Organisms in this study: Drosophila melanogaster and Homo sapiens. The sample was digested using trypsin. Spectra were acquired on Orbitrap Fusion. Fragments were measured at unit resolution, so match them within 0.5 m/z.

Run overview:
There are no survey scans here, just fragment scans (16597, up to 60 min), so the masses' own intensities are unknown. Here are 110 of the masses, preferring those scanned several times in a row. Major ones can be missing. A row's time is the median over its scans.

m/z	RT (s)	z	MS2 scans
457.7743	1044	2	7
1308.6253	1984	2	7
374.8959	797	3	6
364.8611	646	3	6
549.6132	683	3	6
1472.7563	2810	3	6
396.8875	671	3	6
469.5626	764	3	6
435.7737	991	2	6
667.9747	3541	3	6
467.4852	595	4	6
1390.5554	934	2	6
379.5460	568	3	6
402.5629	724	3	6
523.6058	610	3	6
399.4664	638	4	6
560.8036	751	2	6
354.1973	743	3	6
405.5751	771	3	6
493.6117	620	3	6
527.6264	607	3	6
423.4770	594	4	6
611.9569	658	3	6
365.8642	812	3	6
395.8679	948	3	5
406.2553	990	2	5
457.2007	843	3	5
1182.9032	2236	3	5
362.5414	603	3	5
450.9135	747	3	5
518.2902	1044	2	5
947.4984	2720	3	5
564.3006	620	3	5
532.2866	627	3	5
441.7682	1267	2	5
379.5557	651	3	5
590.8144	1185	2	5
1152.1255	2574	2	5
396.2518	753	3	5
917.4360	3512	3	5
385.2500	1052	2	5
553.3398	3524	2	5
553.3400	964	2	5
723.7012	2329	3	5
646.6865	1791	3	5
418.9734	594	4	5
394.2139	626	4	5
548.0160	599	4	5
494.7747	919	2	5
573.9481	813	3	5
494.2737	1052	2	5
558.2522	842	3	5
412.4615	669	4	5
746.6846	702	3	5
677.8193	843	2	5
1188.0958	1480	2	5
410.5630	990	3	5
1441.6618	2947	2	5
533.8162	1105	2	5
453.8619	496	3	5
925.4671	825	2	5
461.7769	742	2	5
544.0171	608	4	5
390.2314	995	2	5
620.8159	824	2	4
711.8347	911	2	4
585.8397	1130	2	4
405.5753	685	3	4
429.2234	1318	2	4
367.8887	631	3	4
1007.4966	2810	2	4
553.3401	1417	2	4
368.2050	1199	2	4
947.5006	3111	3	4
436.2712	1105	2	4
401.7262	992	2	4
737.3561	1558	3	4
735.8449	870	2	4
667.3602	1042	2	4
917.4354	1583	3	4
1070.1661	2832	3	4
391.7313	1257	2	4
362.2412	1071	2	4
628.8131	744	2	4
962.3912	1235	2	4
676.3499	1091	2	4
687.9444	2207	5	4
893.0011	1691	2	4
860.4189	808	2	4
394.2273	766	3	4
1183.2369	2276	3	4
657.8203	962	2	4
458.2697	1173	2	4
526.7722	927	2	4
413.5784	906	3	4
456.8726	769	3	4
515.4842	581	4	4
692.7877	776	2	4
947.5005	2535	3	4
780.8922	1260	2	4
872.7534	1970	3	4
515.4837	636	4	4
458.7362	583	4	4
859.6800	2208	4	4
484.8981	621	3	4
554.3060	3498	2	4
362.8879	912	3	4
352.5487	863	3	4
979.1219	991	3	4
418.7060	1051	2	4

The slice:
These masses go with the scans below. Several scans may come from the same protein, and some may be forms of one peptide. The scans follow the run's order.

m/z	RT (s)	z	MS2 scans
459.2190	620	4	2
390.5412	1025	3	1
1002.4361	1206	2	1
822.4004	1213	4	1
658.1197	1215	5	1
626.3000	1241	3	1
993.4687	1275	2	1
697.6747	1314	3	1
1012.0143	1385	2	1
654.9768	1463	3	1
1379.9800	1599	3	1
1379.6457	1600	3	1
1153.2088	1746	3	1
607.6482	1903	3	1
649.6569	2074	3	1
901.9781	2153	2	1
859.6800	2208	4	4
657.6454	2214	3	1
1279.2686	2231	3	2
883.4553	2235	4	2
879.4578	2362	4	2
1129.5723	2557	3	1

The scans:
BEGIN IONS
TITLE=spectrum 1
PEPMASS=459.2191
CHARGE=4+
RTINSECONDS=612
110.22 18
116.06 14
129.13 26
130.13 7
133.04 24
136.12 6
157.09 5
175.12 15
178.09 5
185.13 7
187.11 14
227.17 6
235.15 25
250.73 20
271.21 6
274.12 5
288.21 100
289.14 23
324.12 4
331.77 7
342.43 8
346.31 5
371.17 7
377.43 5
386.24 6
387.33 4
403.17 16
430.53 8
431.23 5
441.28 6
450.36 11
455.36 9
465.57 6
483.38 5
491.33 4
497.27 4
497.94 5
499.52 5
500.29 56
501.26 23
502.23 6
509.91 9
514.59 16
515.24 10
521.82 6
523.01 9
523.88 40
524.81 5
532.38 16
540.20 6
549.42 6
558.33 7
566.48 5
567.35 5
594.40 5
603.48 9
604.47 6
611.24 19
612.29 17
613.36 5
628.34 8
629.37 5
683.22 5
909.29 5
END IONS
Best hit: HPSKPEPSGEC[Carbamidomethyl]QPDLR
Conf.: 99%
Other possibilities: -
Fragment annotation:
m/z 288.21: y(2)
m/z 500.29: y(4)
m/z 523.88: b(10)++
m/z 235.15: b(2)
m/z 501.26: y(4) M+1
m/z 250.73: y(4)++
m/z 611.24: y(5)-NH3
m/z 403.17: y(3)
m/z 175.12: y(1)
m/z 450.36: b(9)-H2O++ or b(4)
m/z 515.24: b(10)-NH3++ or b(10)-H2O++
m/z 628.34: y(5)
m/z 271.21: y(2)-NH3
m/z 386.24: y(3)-NH3
m/z 274.12: b(5)++
m/z 157.09: y(1)-H2O

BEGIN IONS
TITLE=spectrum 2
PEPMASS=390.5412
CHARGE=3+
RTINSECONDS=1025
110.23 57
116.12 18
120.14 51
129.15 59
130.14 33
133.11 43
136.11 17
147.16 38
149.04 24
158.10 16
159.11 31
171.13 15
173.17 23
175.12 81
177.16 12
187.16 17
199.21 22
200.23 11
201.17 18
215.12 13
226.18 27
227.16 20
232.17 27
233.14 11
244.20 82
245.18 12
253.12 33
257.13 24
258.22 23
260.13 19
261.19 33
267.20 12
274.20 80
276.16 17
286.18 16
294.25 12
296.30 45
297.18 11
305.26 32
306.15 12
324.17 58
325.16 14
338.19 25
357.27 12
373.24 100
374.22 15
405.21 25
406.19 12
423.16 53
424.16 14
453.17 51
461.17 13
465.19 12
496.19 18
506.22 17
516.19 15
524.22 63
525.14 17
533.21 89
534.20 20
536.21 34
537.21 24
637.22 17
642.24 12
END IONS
Best hit: SIHDAIC[Carbamidomethyl]VVR
Conf.: 50%
Other possibilities: SLHDALC[Carbamidomethyl]VVR - 50%
Fragment annotation (best match):
m/z 373.24: y(3)
m/z 533.21: y(4)
m/z 175.12: y(1)
m/z 274.20: y(2)
m/z 524.22: b(5)
m/z 324.17: y(5)++ or y(8)+++
m/z 110.23: immonium H
m/z 453.17: b(4)
m/z 338.19: b(3)
m/z 257.13: y(2)-NH3
m/z 534.20: y(4) M+1
m/z 201.17: b(2)
m/z 506.22: b(5)-H2O
m/z 525.14: b(5) M+1
m/z 158.10: y(1)-NH3
m/z 374.22: y(3) M+1

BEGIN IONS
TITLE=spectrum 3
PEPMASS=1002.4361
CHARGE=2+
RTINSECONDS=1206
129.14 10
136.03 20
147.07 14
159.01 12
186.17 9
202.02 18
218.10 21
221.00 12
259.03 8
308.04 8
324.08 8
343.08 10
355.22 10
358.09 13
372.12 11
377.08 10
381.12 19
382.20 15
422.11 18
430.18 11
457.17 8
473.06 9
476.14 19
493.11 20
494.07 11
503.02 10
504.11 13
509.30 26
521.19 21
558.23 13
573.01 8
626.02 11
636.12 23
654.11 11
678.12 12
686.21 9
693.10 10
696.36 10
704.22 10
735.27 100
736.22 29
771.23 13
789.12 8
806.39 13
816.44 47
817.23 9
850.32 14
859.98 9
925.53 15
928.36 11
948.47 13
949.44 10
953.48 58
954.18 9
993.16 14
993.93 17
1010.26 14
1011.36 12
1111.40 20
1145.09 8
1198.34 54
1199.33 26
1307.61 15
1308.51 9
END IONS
Best hit: YGSNVDGISTC[Carbamidomethyl]DPEQYAK
Conf.: 99%
Other possibilities: -
Fragment annotation:
m/z 735.27: y(6)
m/z 1198.34: y(10)
m/z 736.22: y(6) M+1
m/z 1199.33: y(10) M+1
m/z 509.30: y(4)
m/z 636.12: b(6)
m/z 521.19: b(5)
m/z 218.10: y(2)
m/z 493.11: a(5)
m/z 1111.40: y(9)
m/z 381.12: y(3)
m/z 422.11: b(4)
m/z 1010.26: y(8)
m/z 850.32: y(7)
m/z 147.07: y(1)
m/z 504.11: b(5)-NH3
m/z 806.39: b(8)
m/z 221.00: b(2)
m/z 693.10: b(7)
m/z 308.04: b(3)

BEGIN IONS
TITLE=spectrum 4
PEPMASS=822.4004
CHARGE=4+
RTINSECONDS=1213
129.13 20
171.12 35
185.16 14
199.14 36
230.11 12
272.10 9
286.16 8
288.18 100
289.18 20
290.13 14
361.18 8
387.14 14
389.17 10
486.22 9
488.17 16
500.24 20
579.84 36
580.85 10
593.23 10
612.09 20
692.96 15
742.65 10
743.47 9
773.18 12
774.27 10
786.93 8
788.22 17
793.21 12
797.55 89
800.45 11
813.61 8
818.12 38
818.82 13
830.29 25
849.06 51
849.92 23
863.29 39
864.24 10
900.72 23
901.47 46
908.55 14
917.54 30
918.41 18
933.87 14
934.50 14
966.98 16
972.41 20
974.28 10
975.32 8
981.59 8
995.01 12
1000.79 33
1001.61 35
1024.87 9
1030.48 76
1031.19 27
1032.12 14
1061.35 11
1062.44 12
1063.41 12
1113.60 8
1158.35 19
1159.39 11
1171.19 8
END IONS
Best hit: TPSSDVLVFDYTKHPSKPEPSGEC[Carbamidomethyl]QPDLR
Conf.: 99%
Other possibilities: -
Fragment annotation:
m/z 288.18: y(2)
m/z 1030.48: y(27)+++
m/z 849.06: y(15)++
m/z 863.29: y(22)+++
m/z 818.12: parent-H2O++++
m/z 579.84: y(10)++
m/z 199.14: b(2)
m/z 171.12: a(2)
m/z 1001.61: y(26)+++
m/z 1000.79: b(18)++ or b(27)+++
m/z 917.54: y(7) or y(16)++
m/z 830.29: y(21)+++
m/z 612.09: y(16)+++
m/z 972.41: y(25)+++ or y(17)-H2O++
m/z 500.24: y(4)
m/z 1158.35: y(10)
m/z 788.22: y(6)
m/z 488.17: b(5)
m/z 692.96: y(12)++
m/z 933.87: y(24)+++
m/z 908.55: y(16)-H2O++
m/z 1159.39: y(10) M+1
m/z 800.45: y(14)++
m/z 1061.35: y(9) or b(10)
m/z 974.28: y(8)
m/z 1113.60: y(19)++ or b(20)++
m/z 1171.19: y(20)++
m/z 981.59: y(17)++
m/z 786.93: b(14)-H2O++
m/z 286.16: b(3)

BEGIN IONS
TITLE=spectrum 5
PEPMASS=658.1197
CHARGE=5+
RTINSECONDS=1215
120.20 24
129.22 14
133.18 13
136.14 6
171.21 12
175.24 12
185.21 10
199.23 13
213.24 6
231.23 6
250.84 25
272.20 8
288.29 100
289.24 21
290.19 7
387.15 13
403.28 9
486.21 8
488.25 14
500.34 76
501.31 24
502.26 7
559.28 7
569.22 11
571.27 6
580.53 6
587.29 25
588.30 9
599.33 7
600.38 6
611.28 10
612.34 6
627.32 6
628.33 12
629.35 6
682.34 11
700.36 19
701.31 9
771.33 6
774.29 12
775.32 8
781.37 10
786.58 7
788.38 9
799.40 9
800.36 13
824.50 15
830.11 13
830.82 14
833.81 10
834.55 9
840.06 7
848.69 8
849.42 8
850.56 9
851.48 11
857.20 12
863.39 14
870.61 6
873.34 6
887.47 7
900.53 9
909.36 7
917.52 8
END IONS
Same neutral mass as scan 4, in a different charge state and at about the same time. Recurring here: scan 4's b(2), b(5), y(2), y(4), y(6), y(14)++ and y(22)+++.
Best hit: TPSSDVLVFDYTKHPSKPEPSGEC[Carbamidomethyl]QPDLR
Conf.: 99%
Other possibilities: -
Fragment annotation:
m/z 288.29: y(2)
m/z 500.34: y(4)
m/z 250.84: y(4)++
m/z 587.29: b(6)
m/z 120.20: immonium F
m/z 501.31: y(4) M+1
m/z 700.36: b(7)
m/z 863.39: y(22)+++
m/z 488.25: b(5)
m/z 199.23: b(2)
m/z 800.36: y(14)++
m/z 171.21: a(2)
m/z 628.33: y(5)
m/z 175.24: y(1)
m/z 682.34: b(7)-H2O
m/z 569.22: b(6)-H2O
m/z 781.37: y(20)+++ or b(8)-H2O
m/z 403.28: y(3)
m/z 701.31: b(7) M+1
m/z 588.30: b(6) M+1
m/z 799.40: b(8)
m/z 788.38: y(6)
m/z 917.52: y(7) or y(16)++
m/z 559.28: a(6)
m/z 840.06: y(15)-H2O++
m/z 629.35: y(5) M+1
m/z 136.14: immonium Y

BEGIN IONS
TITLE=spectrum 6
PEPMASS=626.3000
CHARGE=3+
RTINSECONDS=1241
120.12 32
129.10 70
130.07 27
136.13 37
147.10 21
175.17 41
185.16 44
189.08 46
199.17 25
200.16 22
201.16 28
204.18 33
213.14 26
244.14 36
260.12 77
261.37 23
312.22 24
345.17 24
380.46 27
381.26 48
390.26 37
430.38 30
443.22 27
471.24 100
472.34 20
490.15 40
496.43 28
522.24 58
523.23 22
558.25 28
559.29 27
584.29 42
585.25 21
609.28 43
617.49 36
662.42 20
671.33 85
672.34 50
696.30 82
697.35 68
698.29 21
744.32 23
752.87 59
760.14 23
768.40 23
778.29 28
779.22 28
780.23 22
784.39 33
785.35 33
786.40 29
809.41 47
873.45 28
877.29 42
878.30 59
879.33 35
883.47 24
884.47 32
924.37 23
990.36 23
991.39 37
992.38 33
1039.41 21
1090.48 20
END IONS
Best hit: MGALYSNTDDLSSPIHR
Conf.: 99%
Other possibilities: -
Fragment annotation:
m/z 671.33: y(12)++
m/z 696.30: y(6)
m/z 260.12: b(3)
m/z 752.87: y(13)++
m/z 522.24: y(4)
m/z 809.41: y(7)
m/z 189.08: b(2)
m/z 609.28: y(5)
m/z 175.17: y(1)
m/z 136.13: immonium Y
m/z 873.45: y(16)++
m/z 213.14: y(3)++
m/z 345.17: a(4)
m/z 312.22: y(2)
m/z 744.32: y(13)-NH3++ or y(13)-H2O++
m/z 924.37: y(8)
m/z 523.23: y(4) M+1
m/z 1039.41: y(9)
m/z 662.42: y(12)-H2O++

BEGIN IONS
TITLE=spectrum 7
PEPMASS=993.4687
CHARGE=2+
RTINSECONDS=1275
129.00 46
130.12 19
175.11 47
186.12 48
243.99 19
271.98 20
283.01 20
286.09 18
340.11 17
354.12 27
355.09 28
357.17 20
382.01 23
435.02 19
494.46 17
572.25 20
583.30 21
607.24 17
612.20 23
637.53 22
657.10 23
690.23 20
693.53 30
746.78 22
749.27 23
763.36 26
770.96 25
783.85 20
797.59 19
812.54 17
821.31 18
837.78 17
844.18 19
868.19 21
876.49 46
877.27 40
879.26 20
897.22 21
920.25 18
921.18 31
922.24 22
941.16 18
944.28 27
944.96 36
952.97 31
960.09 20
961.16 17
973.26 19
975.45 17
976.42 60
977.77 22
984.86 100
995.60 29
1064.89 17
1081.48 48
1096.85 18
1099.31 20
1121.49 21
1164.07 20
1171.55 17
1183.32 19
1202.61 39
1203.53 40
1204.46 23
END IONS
Best hit: unidentified

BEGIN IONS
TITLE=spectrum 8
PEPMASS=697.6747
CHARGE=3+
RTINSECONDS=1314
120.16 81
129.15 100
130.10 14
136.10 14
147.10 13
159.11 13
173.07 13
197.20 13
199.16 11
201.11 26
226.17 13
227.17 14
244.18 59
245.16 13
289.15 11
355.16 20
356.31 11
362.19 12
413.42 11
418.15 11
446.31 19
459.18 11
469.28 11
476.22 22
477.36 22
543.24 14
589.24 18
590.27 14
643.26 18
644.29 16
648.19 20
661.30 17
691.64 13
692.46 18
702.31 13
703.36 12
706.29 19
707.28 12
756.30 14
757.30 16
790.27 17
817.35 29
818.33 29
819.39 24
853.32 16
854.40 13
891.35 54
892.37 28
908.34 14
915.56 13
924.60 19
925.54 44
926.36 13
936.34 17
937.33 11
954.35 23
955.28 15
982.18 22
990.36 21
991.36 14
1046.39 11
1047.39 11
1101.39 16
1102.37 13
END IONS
Best hit: KIGDEYFTFVTEC[Carbamidomethyl]KEPK
Conf.: 99%
Other possibilities: -
Fragment annotation:
m/z 129.15: y(1)-H2O
m/z 120.16: immonium F
m/z 244.18: y(2)
m/z 891.35: y(7)
m/z 925.54: y(15)++
m/z 892.37: y(7) M+1
m/z 954.35: b(8)
m/z 982.18: y(16)++
m/z 990.36: y(8)
m/z 355.16: y(3)-H2O
m/z 924.60: b(15)++
m/z 446.31: y(7)++
m/z 706.29: b(6)
m/z 790.27: y(6)
m/z 661.30: y(5)
m/z 936.34: b(8)-H2O
m/z 1101.39: b(9)
m/z 853.32: b(7)
m/z 955.28: b(8) M+1
m/z 136.10: immonium Y
m/z 543.24: b(5)
m/z 991.36: y(8) M+1
m/z 1102.37: b(9) M+1
m/z 147.10: y(1)
m/z 691.64: parent-H2O+++
m/z 937.33: b(8)-H2O M+1

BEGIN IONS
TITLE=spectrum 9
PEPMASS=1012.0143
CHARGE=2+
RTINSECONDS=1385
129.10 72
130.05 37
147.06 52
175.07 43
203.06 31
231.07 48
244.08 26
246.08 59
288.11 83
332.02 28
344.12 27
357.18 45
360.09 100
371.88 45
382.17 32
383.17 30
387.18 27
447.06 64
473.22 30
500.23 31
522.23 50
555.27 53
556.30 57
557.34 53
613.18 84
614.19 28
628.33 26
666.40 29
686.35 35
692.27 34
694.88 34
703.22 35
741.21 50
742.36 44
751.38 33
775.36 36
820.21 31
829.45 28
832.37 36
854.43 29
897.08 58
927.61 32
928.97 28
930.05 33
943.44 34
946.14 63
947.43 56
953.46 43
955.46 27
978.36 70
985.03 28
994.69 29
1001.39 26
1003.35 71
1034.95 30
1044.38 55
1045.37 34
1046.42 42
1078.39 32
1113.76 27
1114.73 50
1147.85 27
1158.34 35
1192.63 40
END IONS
Best hit: TEELTEKDVGTGAGLFEVK
Conf.: 99%
Other possibilities: -
Fragment annotation:
m/z 360.09: b(3)
m/z 978.36: y(10)
m/z 246.08: y(2)
m/z 897.08: y(17)++
m/z 147.06: y(1)
m/z 522.23: y(4)
m/z 231.07: b(2)
m/z 1192.63: y(12)
m/z 832.37: y(16)++
m/z 703.22: b(6)
m/z 692.27: y(6)
m/z 203.06: a(2)
m/z 473.22: b(4)
m/z 666.40: b(13)++
m/z 332.02: a(3)

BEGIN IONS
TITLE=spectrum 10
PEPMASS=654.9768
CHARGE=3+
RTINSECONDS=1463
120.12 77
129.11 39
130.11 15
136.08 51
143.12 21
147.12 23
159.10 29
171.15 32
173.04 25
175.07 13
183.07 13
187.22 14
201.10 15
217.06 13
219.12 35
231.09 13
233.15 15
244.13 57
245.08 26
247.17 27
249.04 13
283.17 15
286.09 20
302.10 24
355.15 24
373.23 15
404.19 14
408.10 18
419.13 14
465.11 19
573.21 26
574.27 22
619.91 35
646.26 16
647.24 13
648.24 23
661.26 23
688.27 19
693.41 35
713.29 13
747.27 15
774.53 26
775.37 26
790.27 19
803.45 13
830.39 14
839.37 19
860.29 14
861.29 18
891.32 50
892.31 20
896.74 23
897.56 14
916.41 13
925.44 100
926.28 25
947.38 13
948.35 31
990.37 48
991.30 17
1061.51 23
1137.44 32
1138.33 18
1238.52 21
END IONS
Against scan 8, the neutral mass is about 128.09 Da lighter. Recurring here: that scan's y(1), y(2), y(5), y(6), y(7), y(8) and y(15)++. Moved by the same mass, divided by the ion's charge: that scan's b(15)++ to 860.29 (b(14)++ here).
Best hit: IGDEYFTFVTEC[Carbamidomethyl]KEPK
Conf.: 99%
Other possibilities: -
Fragment annotation:
m/z 925.44: y(15)++
m/z 120.12: immonium F
m/z 244.13: y(2)
m/z 136.08: immonium Y
m/z 891.32: y(7)
m/z 990.37: y(8)
m/z 129.11: y(1)-H2O
m/z 619.91: y(10)++
m/z 693.41: y(11)++
m/z 171.15: b(2)
m/z 1137.44: y(9)
m/z 775.37: y(12)++
m/z 355.15: y(3)-H2O
m/z 661.26: y(5)
m/z 147.12: y(1)
m/z 896.74: y(14)++
m/z 1238.52: y(10)
m/z 143.12: a(2)
m/z 892.31: y(7) M+1
m/z 286.09: b(3)
m/z 839.37: y(13)++
m/z 790.27: y(6)
m/z 1138.33: y(9) M+1
m/z 991.30: y(8) M+1
m/z 373.23: y(3)
m/z 187.22: y(3)++
m/z 860.29: b(14)++

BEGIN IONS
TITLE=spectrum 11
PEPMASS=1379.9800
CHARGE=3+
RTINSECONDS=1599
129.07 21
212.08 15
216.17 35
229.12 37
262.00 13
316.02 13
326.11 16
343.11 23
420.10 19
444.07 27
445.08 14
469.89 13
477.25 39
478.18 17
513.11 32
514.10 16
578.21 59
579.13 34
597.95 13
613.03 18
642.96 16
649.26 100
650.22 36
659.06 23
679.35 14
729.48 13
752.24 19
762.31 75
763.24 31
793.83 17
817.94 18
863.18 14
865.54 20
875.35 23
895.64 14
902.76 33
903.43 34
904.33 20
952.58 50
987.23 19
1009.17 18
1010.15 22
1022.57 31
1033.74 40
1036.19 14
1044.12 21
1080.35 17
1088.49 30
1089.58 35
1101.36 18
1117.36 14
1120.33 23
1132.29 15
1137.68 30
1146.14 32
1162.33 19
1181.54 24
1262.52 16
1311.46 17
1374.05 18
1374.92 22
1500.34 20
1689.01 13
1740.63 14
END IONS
Best hit: NNNTSKPSHTVDAHTAEVNC[Carbamidomethyl]LSFNPYSEFILATGSADK with an M+1 precursor
Conf.: 85%
Other possibilities: anything else - 15%
Fragment annotation:
m/z 649.26: y(7)
m/z 762.31: y(8)
m/z 578.21: y(6)
m/z 952.58: b(18)++
m/z 477.25: y(5)
m/z 229.12: b(2)
m/z 650.22: y(7) M+1
m/z 1089.58: b(20)++
m/z 902.76: b(17)++
m/z 513.11: b(5)-H2O
m/z 1146.14: b(21)++
m/z 763.24: y(8) M+1
m/z 1022.57: y(10)
m/z 1088.49: b(29)+++
m/z 444.07: b(4)
m/z 659.06: b(6)
m/z 343.11: b(3)
m/z 875.35: y(9)
m/z 129.07: y(1)-H2O
m/z 420.10: y(4)
m/z 752.24: b(14)++
m/z 478.18: y(5) M+1
m/z 1080.35: b(20)-H2O++
m/z 326.11: b(3)-NH3
m/z 212.08: b(2)-NH3
m/z 1117.36: y(20)++
m/z 316.02: y(3)-NH3
m/z 262.00: y(2)

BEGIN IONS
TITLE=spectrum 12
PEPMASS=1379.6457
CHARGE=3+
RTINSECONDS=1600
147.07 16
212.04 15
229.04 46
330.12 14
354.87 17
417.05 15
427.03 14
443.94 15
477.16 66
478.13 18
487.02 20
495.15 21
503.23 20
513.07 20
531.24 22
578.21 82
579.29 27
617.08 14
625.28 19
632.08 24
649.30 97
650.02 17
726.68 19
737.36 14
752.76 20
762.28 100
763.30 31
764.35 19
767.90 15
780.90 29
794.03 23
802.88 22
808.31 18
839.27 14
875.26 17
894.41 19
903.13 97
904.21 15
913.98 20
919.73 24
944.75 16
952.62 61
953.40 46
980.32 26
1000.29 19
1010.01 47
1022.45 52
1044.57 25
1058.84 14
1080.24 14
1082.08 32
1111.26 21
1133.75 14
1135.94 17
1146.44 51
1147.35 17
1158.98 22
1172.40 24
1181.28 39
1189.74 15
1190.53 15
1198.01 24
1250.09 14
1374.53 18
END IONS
Best hit: NNNTSKPSHTVDAHTAEVNC[Carbamidomethyl]LSFNPYSEFILATGSADK
Conf.: 90%
Other possibilities: -
Fragment annotation:
m/z 762.28: y(8)
m/z 649.30: y(7)
m/z 903.13: b(17)++
m/z 578.21: y(6)
m/z 477.16: y(5)
m/z 952.62: b(18)++
m/z 1022.45: y(10)
m/z 1146.44: b(21)++
m/z 229.04: b(2)
m/z 763.30: y(8) M+1
m/z 579.29: y(6) M+1
m/z 980.32: b(9)
m/z 531.24: b(5)
m/z 802.88: b(15)++
m/z 752.76: b(14)++
m/z 513.07: b(5)-H2O
m/z 478.13: y(5) M+1
m/z 147.07: y(1)
m/z 1189.74: b(22)++
m/z 212.04: b(2)-NH3
m/z 330.12: b(6)++
m/z 427.03: b(4)-NH3

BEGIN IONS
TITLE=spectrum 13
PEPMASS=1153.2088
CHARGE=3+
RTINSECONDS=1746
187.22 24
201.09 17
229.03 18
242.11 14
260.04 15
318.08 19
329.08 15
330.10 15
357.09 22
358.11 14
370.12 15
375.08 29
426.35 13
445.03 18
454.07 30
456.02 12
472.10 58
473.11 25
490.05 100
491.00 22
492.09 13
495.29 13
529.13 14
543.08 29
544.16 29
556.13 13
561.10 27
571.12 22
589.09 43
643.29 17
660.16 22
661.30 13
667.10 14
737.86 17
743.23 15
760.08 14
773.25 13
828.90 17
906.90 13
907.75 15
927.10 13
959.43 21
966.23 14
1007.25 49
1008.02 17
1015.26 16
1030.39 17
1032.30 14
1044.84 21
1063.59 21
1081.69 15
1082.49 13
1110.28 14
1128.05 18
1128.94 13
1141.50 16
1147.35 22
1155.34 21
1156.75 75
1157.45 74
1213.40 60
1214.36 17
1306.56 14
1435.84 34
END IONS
Best hit: DGSDDVGGGSADLGELSLRPQNDTAAWLQQQEK
Conf.: 99%
Other possibilities: -
Fragment annotation:
m/z 490.05: b(5)
m/z 1156.75: y(20)++
m/z 1213.40: y(21)++
m/z 472.10: b(5)-H2O
m/z 1007.25: y(17)++
m/z 589.09: b(6)
m/z 375.08: b(4)
m/z 561.10: a(6)
m/z 473.11: b(5)-H2O M+1
m/z 357.09: b(4)-H2O
m/z 491.00: b(5) M+1
m/z 571.12: b(6)-H2O
m/z 660.16: y(5)
m/z 1063.59: y(18)++
m/z 959.43: y(7)
m/z 1128.05: y(19)++
m/z 828.90: y(14)++
m/z 1030.39: y(8)
m/z 1015.26: b(12)-H2O
m/z 260.04: b(3)
m/z 1306.56: y(23)++
m/z 760.08: b(9)
m/z 773.25: y(6)
m/z 906.90: y(15)++

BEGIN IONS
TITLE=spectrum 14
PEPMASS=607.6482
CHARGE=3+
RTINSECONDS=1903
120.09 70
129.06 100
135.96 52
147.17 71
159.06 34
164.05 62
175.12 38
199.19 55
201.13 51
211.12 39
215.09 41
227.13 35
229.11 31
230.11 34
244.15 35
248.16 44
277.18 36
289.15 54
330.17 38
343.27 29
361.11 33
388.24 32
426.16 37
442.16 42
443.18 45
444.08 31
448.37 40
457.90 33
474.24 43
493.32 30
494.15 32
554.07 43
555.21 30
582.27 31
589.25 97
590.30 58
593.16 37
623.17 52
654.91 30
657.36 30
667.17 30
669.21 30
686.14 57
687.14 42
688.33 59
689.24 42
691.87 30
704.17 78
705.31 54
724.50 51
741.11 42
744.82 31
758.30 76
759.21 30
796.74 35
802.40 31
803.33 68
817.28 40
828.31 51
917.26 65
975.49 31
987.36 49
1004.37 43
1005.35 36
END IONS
Best hit: DKLMDTLSNDVDLLTK
Conf.: 99%
Other possibilities: -
Fragment annotation:
m/z 129.06: y(1)-H2O
m/z 589.25: y(5)
m/z 704.17: b(6)
m/z 147.17: y(1)
m/z 803.33: y(7)
m/z 688.33: y(6)
m/z 248.16: y(2)
m/z 474.24: y(4)
m/z 1004.37: y(9)
m/z 817.28: b(7)
m/z 361.11: y(3)
m/z 667.17: y(12)++
m/z 343.27: y(3)-H2O

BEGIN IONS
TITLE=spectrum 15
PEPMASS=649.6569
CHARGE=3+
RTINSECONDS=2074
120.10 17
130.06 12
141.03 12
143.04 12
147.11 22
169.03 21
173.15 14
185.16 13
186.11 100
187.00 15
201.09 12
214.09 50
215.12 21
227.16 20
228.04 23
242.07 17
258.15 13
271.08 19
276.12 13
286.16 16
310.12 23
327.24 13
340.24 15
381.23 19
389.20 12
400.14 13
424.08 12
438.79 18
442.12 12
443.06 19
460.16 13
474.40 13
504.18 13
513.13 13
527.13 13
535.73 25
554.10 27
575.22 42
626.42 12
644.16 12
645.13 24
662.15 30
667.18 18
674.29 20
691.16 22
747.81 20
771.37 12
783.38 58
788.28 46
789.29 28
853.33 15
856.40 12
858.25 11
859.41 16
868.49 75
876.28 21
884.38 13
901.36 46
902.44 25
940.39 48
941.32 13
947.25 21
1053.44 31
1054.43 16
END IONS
Best hit: QMAEMAVDAVLNVADIEK
Conf.: 99%
Other possibilities: -
Fragment annotation:
m/z 788.28: y(7)
m/z 901.36: y(8)
m/z 575.22: y(5)
m/z 662.15: b(6)
m/z 789.29: y(7) M+1
m/z 902.44: y(8) M+1
m/z 645.13: b(6)-NH3
m/z 147.11: y(1)
m/z 876.28: b(8)
m/z 947.25: b(9)
m/z 674.29: y(6)
m/z 443.06: b(4)-NH3
m/z 460.16: b(4)
m/z 276.12: y(2)
m/z 504.18: y(4)
m/z 884.38: y(8)-NH3
m/z 644.16: b(6)-H2O
m/z 389.20: y(3)
m/z 442.12: b(4)-H2O
m/z 858.25: b(8)-H2O

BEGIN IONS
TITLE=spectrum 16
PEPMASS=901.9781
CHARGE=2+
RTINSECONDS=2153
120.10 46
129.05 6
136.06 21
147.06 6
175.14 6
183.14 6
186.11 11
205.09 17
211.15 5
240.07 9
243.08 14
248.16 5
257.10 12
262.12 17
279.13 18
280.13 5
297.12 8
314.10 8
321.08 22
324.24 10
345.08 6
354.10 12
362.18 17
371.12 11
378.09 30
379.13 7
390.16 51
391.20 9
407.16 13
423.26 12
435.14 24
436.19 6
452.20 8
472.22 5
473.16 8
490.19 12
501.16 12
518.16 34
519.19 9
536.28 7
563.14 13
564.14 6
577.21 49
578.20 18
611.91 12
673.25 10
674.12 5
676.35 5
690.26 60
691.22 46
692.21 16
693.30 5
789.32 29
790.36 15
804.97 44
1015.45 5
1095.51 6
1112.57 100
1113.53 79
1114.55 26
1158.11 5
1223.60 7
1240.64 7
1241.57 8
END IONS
Best hit: [Acetyl]-MFGGQQPILVLSQNTK
Conf.: 99%
Other possibilities: -
Fragment annotation:
m/z 1112.57: y(10)
m/z 690.26: y(6)
m/z 577.21: y(5)
m/z 120.10: immonium F
m/z 378.09: b(3)
m/z 789.32: y(7)
m/z 435.14: b(4)
m/z 321.08: b(2)
m/z 578.20: y(5) M+1
m/z 362.18: y(3)
m/z 790.36: y(7) M+1
m/z 407.16: a(4)
m/z 563.14: b(5)
m/z 611.91: y(11)-H2O++
m/z 490.19: y(4)
m/z 673.25: b(6)-H2O or y(6)-NH3
m/z 473.16: y(4)-NH3
m/z 452.20: y(8)++
m/z 379.13: b(3) M+1
m/z 1240.64: y(11)
m/z 1223.60: y(11)-NH3
m/z 129.05: y(1)-H2O
m/z 436.19: b(4) M+1
m/z 147.06: y(1)
m/z 564.14: b(5) M+1
m/z 345.08: y(3)-NH3
m/z 248.16: y(2)
m/z 472.22: y(4)-H2O
m/z 1015.45: y(9)

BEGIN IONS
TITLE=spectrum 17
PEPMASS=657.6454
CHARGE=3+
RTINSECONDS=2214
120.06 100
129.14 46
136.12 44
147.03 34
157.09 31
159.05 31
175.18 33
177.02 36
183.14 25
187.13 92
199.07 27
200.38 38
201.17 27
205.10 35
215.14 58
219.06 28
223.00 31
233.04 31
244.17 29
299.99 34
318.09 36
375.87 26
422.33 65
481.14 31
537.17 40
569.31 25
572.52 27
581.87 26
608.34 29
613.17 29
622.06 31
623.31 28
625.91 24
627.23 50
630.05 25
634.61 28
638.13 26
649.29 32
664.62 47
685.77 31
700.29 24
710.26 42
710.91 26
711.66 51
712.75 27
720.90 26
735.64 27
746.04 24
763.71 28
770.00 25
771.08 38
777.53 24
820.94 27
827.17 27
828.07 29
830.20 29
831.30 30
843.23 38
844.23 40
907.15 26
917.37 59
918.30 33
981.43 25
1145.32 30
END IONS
Best hit: GFLTMFEDISGFGAWHR
Conf.: 99%
Other possibilities: -
Fragment annotation:
m/z 120.06: immonium F
m/z 917.37: y(8)
m/z 711.66: y(12)++
m/z 318.09: b(3)
m/z 177.02: a(2)
m/z 205.10: b(2)
m/z 175.18: y(1)
m/z 918.30: y(8) M+1
m/z 159.05: immonium W
m/z 830.20: y(7) or b(15)++
m/z 608.34: y(5)-H2O
m/z 827.17: y(14)++
m/z 638.13: y(11)++
m/z 569.31: y(4)

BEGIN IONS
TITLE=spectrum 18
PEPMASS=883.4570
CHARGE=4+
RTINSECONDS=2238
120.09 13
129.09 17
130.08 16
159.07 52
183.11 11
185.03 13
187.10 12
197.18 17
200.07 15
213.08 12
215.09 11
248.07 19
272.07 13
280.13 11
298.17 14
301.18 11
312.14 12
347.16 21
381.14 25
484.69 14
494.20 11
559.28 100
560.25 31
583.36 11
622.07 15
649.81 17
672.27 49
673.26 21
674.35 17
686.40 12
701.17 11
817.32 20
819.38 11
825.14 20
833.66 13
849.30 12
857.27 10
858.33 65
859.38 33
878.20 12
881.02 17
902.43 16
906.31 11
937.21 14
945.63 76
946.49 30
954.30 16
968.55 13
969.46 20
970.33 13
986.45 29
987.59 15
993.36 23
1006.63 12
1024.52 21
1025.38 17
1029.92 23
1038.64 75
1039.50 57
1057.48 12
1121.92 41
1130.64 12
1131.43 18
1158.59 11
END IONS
Best hit: KNTPFLYDLVM[Oxidation]THALEWPSLTAQWLPDVTK
Conf.: 90%
Other possibilities: -
Fragment annotation:
m/z 559.28: y(5)
m/z 945.63: b(16)++
m/z 1038.64: b(17)++
m/z 858.33: y(7)
m/z 159.07: immonium W
m/z 672.27: y(6)
m/z 859.38: y(7) M+1
m/z 560.25: y(5) M+1
m/z 986.45: y(8)
m/z 673.26: y(6) M+1
m/z 347.16: y(3)
m/z 248.07: y(2)
m/z 881.02: b(15)++
m/z 987.59: y(8) M+1
m/z 120.09: immonium F
m/z 1130.64: b(19)++
m/z 1057.48: y(9)
m/z 215.09: a(2)
m/z 1158.59: y(10)
m/z 280.13: y(5)++

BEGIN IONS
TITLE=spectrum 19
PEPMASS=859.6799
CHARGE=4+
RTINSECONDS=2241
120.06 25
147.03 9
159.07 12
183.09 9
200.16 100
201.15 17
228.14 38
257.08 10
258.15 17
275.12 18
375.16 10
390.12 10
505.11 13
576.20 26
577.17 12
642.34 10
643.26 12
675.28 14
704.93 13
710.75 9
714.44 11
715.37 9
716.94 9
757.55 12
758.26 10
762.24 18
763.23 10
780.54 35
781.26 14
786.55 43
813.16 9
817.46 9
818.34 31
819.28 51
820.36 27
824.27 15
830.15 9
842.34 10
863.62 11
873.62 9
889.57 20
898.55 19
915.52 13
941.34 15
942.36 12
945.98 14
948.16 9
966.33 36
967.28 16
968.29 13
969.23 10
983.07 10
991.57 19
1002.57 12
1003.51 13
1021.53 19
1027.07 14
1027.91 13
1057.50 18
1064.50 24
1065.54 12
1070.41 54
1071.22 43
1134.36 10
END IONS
Best hit: NIFTGHTAVVEDVAWHLLHESLFGSVADDQK
Conf.: 99%
Other possibilities: -
Fragment annotation:
m/z 200.16: a(2)
m/z 1070.41: y(29)+++
m/z 819.28: y(8)
m/z 786.55: b(21)+++
m/z 228.14: b(2)
m/z 966.33: y(9)
m/z 820.36: y(8) M+1
m/z 576.20: y(5)
m/z 120.06: immonium F
m/z 889.57: b(16)++ or y(16)-H2O++
m/z 991.57: y(17)++
m/z 898.55: y(16)++
m/z 275.12: y(2)
m/z 762.24: y(7)
m/z 967.28: y(9) M+1
m/z 824.27: b(8)-H2O or b(22)+++
m/z 941.34: b(9)
m/z 675.28: y(6)
m/z 945.98: b(17)++
m/z 1027.07: y(18)++
m/z 505.11: y(4)
m/z 1002.57: b(18)++
m/z 159.07: immonium W
m/z 577.17: y(5) M+1
m/z 257.08: y(2)-H2O
m/z 375.16: b(3)
m/z 390.12: y(3)
m/z 842.34: b(8)
m/z 763.23: y(7) M+1
m/z 147.03: y(1)
m/z 716.94: y(13)++
m/z 830.15: y(15)++

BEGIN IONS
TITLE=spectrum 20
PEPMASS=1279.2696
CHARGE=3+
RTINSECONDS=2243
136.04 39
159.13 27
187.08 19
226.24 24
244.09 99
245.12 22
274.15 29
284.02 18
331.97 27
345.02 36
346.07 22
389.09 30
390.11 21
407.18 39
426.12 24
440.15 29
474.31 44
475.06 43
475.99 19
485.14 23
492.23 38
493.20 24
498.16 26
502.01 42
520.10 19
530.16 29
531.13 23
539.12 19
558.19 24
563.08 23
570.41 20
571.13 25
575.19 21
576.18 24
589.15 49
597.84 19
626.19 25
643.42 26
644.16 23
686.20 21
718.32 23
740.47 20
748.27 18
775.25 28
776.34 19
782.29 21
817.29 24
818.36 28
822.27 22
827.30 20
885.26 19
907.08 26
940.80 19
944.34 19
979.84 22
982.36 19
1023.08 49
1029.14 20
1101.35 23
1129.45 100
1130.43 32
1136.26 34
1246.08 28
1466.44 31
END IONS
Best hit: unknown

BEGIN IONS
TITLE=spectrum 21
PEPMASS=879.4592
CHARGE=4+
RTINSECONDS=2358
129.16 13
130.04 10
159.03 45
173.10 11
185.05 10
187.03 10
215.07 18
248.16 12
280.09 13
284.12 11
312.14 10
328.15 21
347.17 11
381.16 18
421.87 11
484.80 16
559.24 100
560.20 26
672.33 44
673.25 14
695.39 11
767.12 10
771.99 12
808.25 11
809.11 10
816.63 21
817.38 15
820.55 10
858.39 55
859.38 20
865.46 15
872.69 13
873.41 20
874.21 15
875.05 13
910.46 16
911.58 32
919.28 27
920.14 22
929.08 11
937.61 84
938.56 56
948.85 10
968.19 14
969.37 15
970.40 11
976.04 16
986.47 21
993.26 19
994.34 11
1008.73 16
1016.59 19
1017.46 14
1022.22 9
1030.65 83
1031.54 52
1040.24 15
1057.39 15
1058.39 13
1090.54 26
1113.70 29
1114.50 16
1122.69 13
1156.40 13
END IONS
Relative to scan 18, this peptide measures about 15.99 Da lighter. The peaks in common include scan 18's y(2), y(3), y(5), y(5)++, y(6), y(7), y(8) and y(9). Shifted by that mass, divided by the ion's charge: that scan's b(15)++ to 873.41, b(16)++ to 937.61, b(17)++ to 1030.65, b(19)++ to 1122.69.
Best hit: KNTPFLYDLVMTHALEWPSLTAQWLPDVTK
Conf.: 99%
Other possibilities: -
Fragment annotation:
m/z 559.24: y(5)
m/z 937.61: b(16)++
m/z 1030.65: b(17)++
m/z 858.39: y(7)
m/z 159.03: immonium W
m/z 672.33: y(6)
m/z 1113.70: b(19)-H2O++
m/z 560.20: y(5) M+1
m/z 816.63: b(14)++
m/z 986.47: y(8)
m/z 873.41: b(15)++
m/z 859.38: y(7) M+1
m/z 215.07: a(2)
m/z 1057.39: y(9)
m/z 673.25: y(6) M+1
m/z 280.09: y(5)++
m/z 1122.69: b(19)++
m/z 248.16: y(2)
m/z 347.17: y(3)

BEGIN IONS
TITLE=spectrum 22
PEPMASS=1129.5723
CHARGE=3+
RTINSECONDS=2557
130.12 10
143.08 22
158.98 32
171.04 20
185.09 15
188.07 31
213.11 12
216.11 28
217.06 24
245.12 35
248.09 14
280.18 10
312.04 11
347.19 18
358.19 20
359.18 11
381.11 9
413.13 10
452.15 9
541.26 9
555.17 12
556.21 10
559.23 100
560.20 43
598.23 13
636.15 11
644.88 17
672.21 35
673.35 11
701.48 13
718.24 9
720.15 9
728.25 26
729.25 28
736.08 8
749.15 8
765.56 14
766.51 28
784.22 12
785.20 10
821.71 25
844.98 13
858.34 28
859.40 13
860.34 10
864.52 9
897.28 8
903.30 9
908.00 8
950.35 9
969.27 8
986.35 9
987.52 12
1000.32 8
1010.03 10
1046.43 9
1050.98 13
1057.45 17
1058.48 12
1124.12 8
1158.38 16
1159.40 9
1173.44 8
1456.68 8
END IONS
Relative to scan 21, the neutral mass is about 128.11 Da lighter. Shared peaks include that scan's y(2), y(3), y(5), y(5)++, y(6), y(7), y(8) and y(9).
Best hit: NTPFLYDLVMTHALEWPSLTAQWLPDVTK
Conf.: 99%
Other possibilities: -
Fragment annotation:
m/z 559.23: y(5)
m/z 560.20: y(5) M+1
m/z 672.21: y(6)
m/z 158.98: immonium W
m/z 188.07: a(2)
m/z 216.11: b(2)
m/z 858.34: y(7)
m/z 821.71: y(14)++
m/z 347.19: y(3)
m/z 1057.45: y(9)
m/z 1158.38: y(10)
m/z 248.09: y(2)
m/z 859.40: y(7) M+1
m/z 555.17: b(5)-H2O
m/z 673.35: y(6) M+1
m/z 280.18: y(5)++
m/z 986.35: y(8)
m/z 1046.43: y(18)++ or b(9)-NH3
m/z 1159.40: y(10) M+1
m/z 864.52: b(15)-H2O++
m/z 718.24: b(6)-H2O
m/z 541.26: y(5)-H2O
m/z 736.08: b(6)

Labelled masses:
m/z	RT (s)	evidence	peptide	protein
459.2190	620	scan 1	HPSKPEPSGEC[Carbamidomethyl]QPDLR	Caf1-55
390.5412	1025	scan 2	SIHDAIC[Carbamidomethyl]VVR (I or L uncertain)	CCT5
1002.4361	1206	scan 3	YGSNVDGISTC[Carbamidomethyl]DPEQYAK	PIP4K
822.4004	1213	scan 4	TPSSDVLVFDYTKHPSKPEPSGEC[Carbamidomethyl]QPDLR	Caf1-55
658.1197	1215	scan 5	TPSSDVLVFDYTKHPSKPEPSGEC[Carbamidomethyl]QPDLR	Caf1-55
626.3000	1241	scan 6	MGALYSNTDDLSSPIHR	scra
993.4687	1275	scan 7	not assigned	-
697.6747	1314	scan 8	KIGDEYFTFVTEC[Carbamidomethyl]KEPK	CCT3
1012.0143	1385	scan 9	TEELTEKDVGTGAGLFEVK	CCT3
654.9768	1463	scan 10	IGDEYFTFVTEC[Carbamidomethyl]KEPK	CCT3
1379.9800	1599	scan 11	NNNTSKPSHTVDAHTAEVNC[Carbamidomethyl]LSFNPYSEFILATGSADK with an M+1 precursor	Caf1-55
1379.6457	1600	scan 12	NNNTSKPSHTVDAHTAEVNC[Carbamidomethyl]LSFNPYSEFILATGSADK	Caf1-55
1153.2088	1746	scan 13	DGSDDVGGGSADLGELSLRPQNDTAAWLQQQEK	nocte
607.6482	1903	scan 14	DKLMDTLSNDVDLLTK	PIP4K
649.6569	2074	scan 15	QMAEMAVDAVLNVADIEK	CCT5
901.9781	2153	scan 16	[Acetyl]-MFGGQQPILVLSQNTK	CCT3
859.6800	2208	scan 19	NIFTGHTAVVEDVAWHLLHESLFGSVADDQK	Caf1-55
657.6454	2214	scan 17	GFLTMFEDISGFGAWHR	scra
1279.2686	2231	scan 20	not assigned	-
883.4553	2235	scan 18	KNTPFLYDLVM[Oxidation]THALEWPSLTAQWLPDVTK	Caf1-55
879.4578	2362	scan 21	KNTPFLYDLVMTHALEWPSLTAQWLPDVTK	Caf1-55
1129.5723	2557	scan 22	NTPFLYDLVMTHALEWPSLTAQWLPDVTK	Caf1-55

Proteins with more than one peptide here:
- Scans 1, 4, 5, 11, 12, 18, 19, 21 and 22: 6 peptides of Chromatin assembly factor 1 p55 subunit (Caf1-55, Q24572). These scans cover residues 30-59, 148-176, 225-255 and 263-300 of its 430 residues.
- Scans 2 and 15: 2 peptides of T-complex protein 1 subunit epsilon (CCT5, Q7KKI0). These scans cover residues 185-202 and 402-411 of its 542 residues.
- Scans 3 and 14: 2 peptides of Phosphatidylinositol 5-phosphate 4-kinase, isoform A (PIP4K, Q8SXX1). These scans cover residues 251-266 and 376-393 of its 404 residues.
- Scans 6 and 17: 2 peptides of Anillin (scra, Q9V4P1). These scans cover residues 160-176 and 1111-1127 of its 1239 residues.
- Scans 8, 9, 10 and 16: 4 peptides of T-complex protein 1 subunit gamma (CCT3, P48605). These scans cover residues 1-16 and 337-372 of its 544 residues.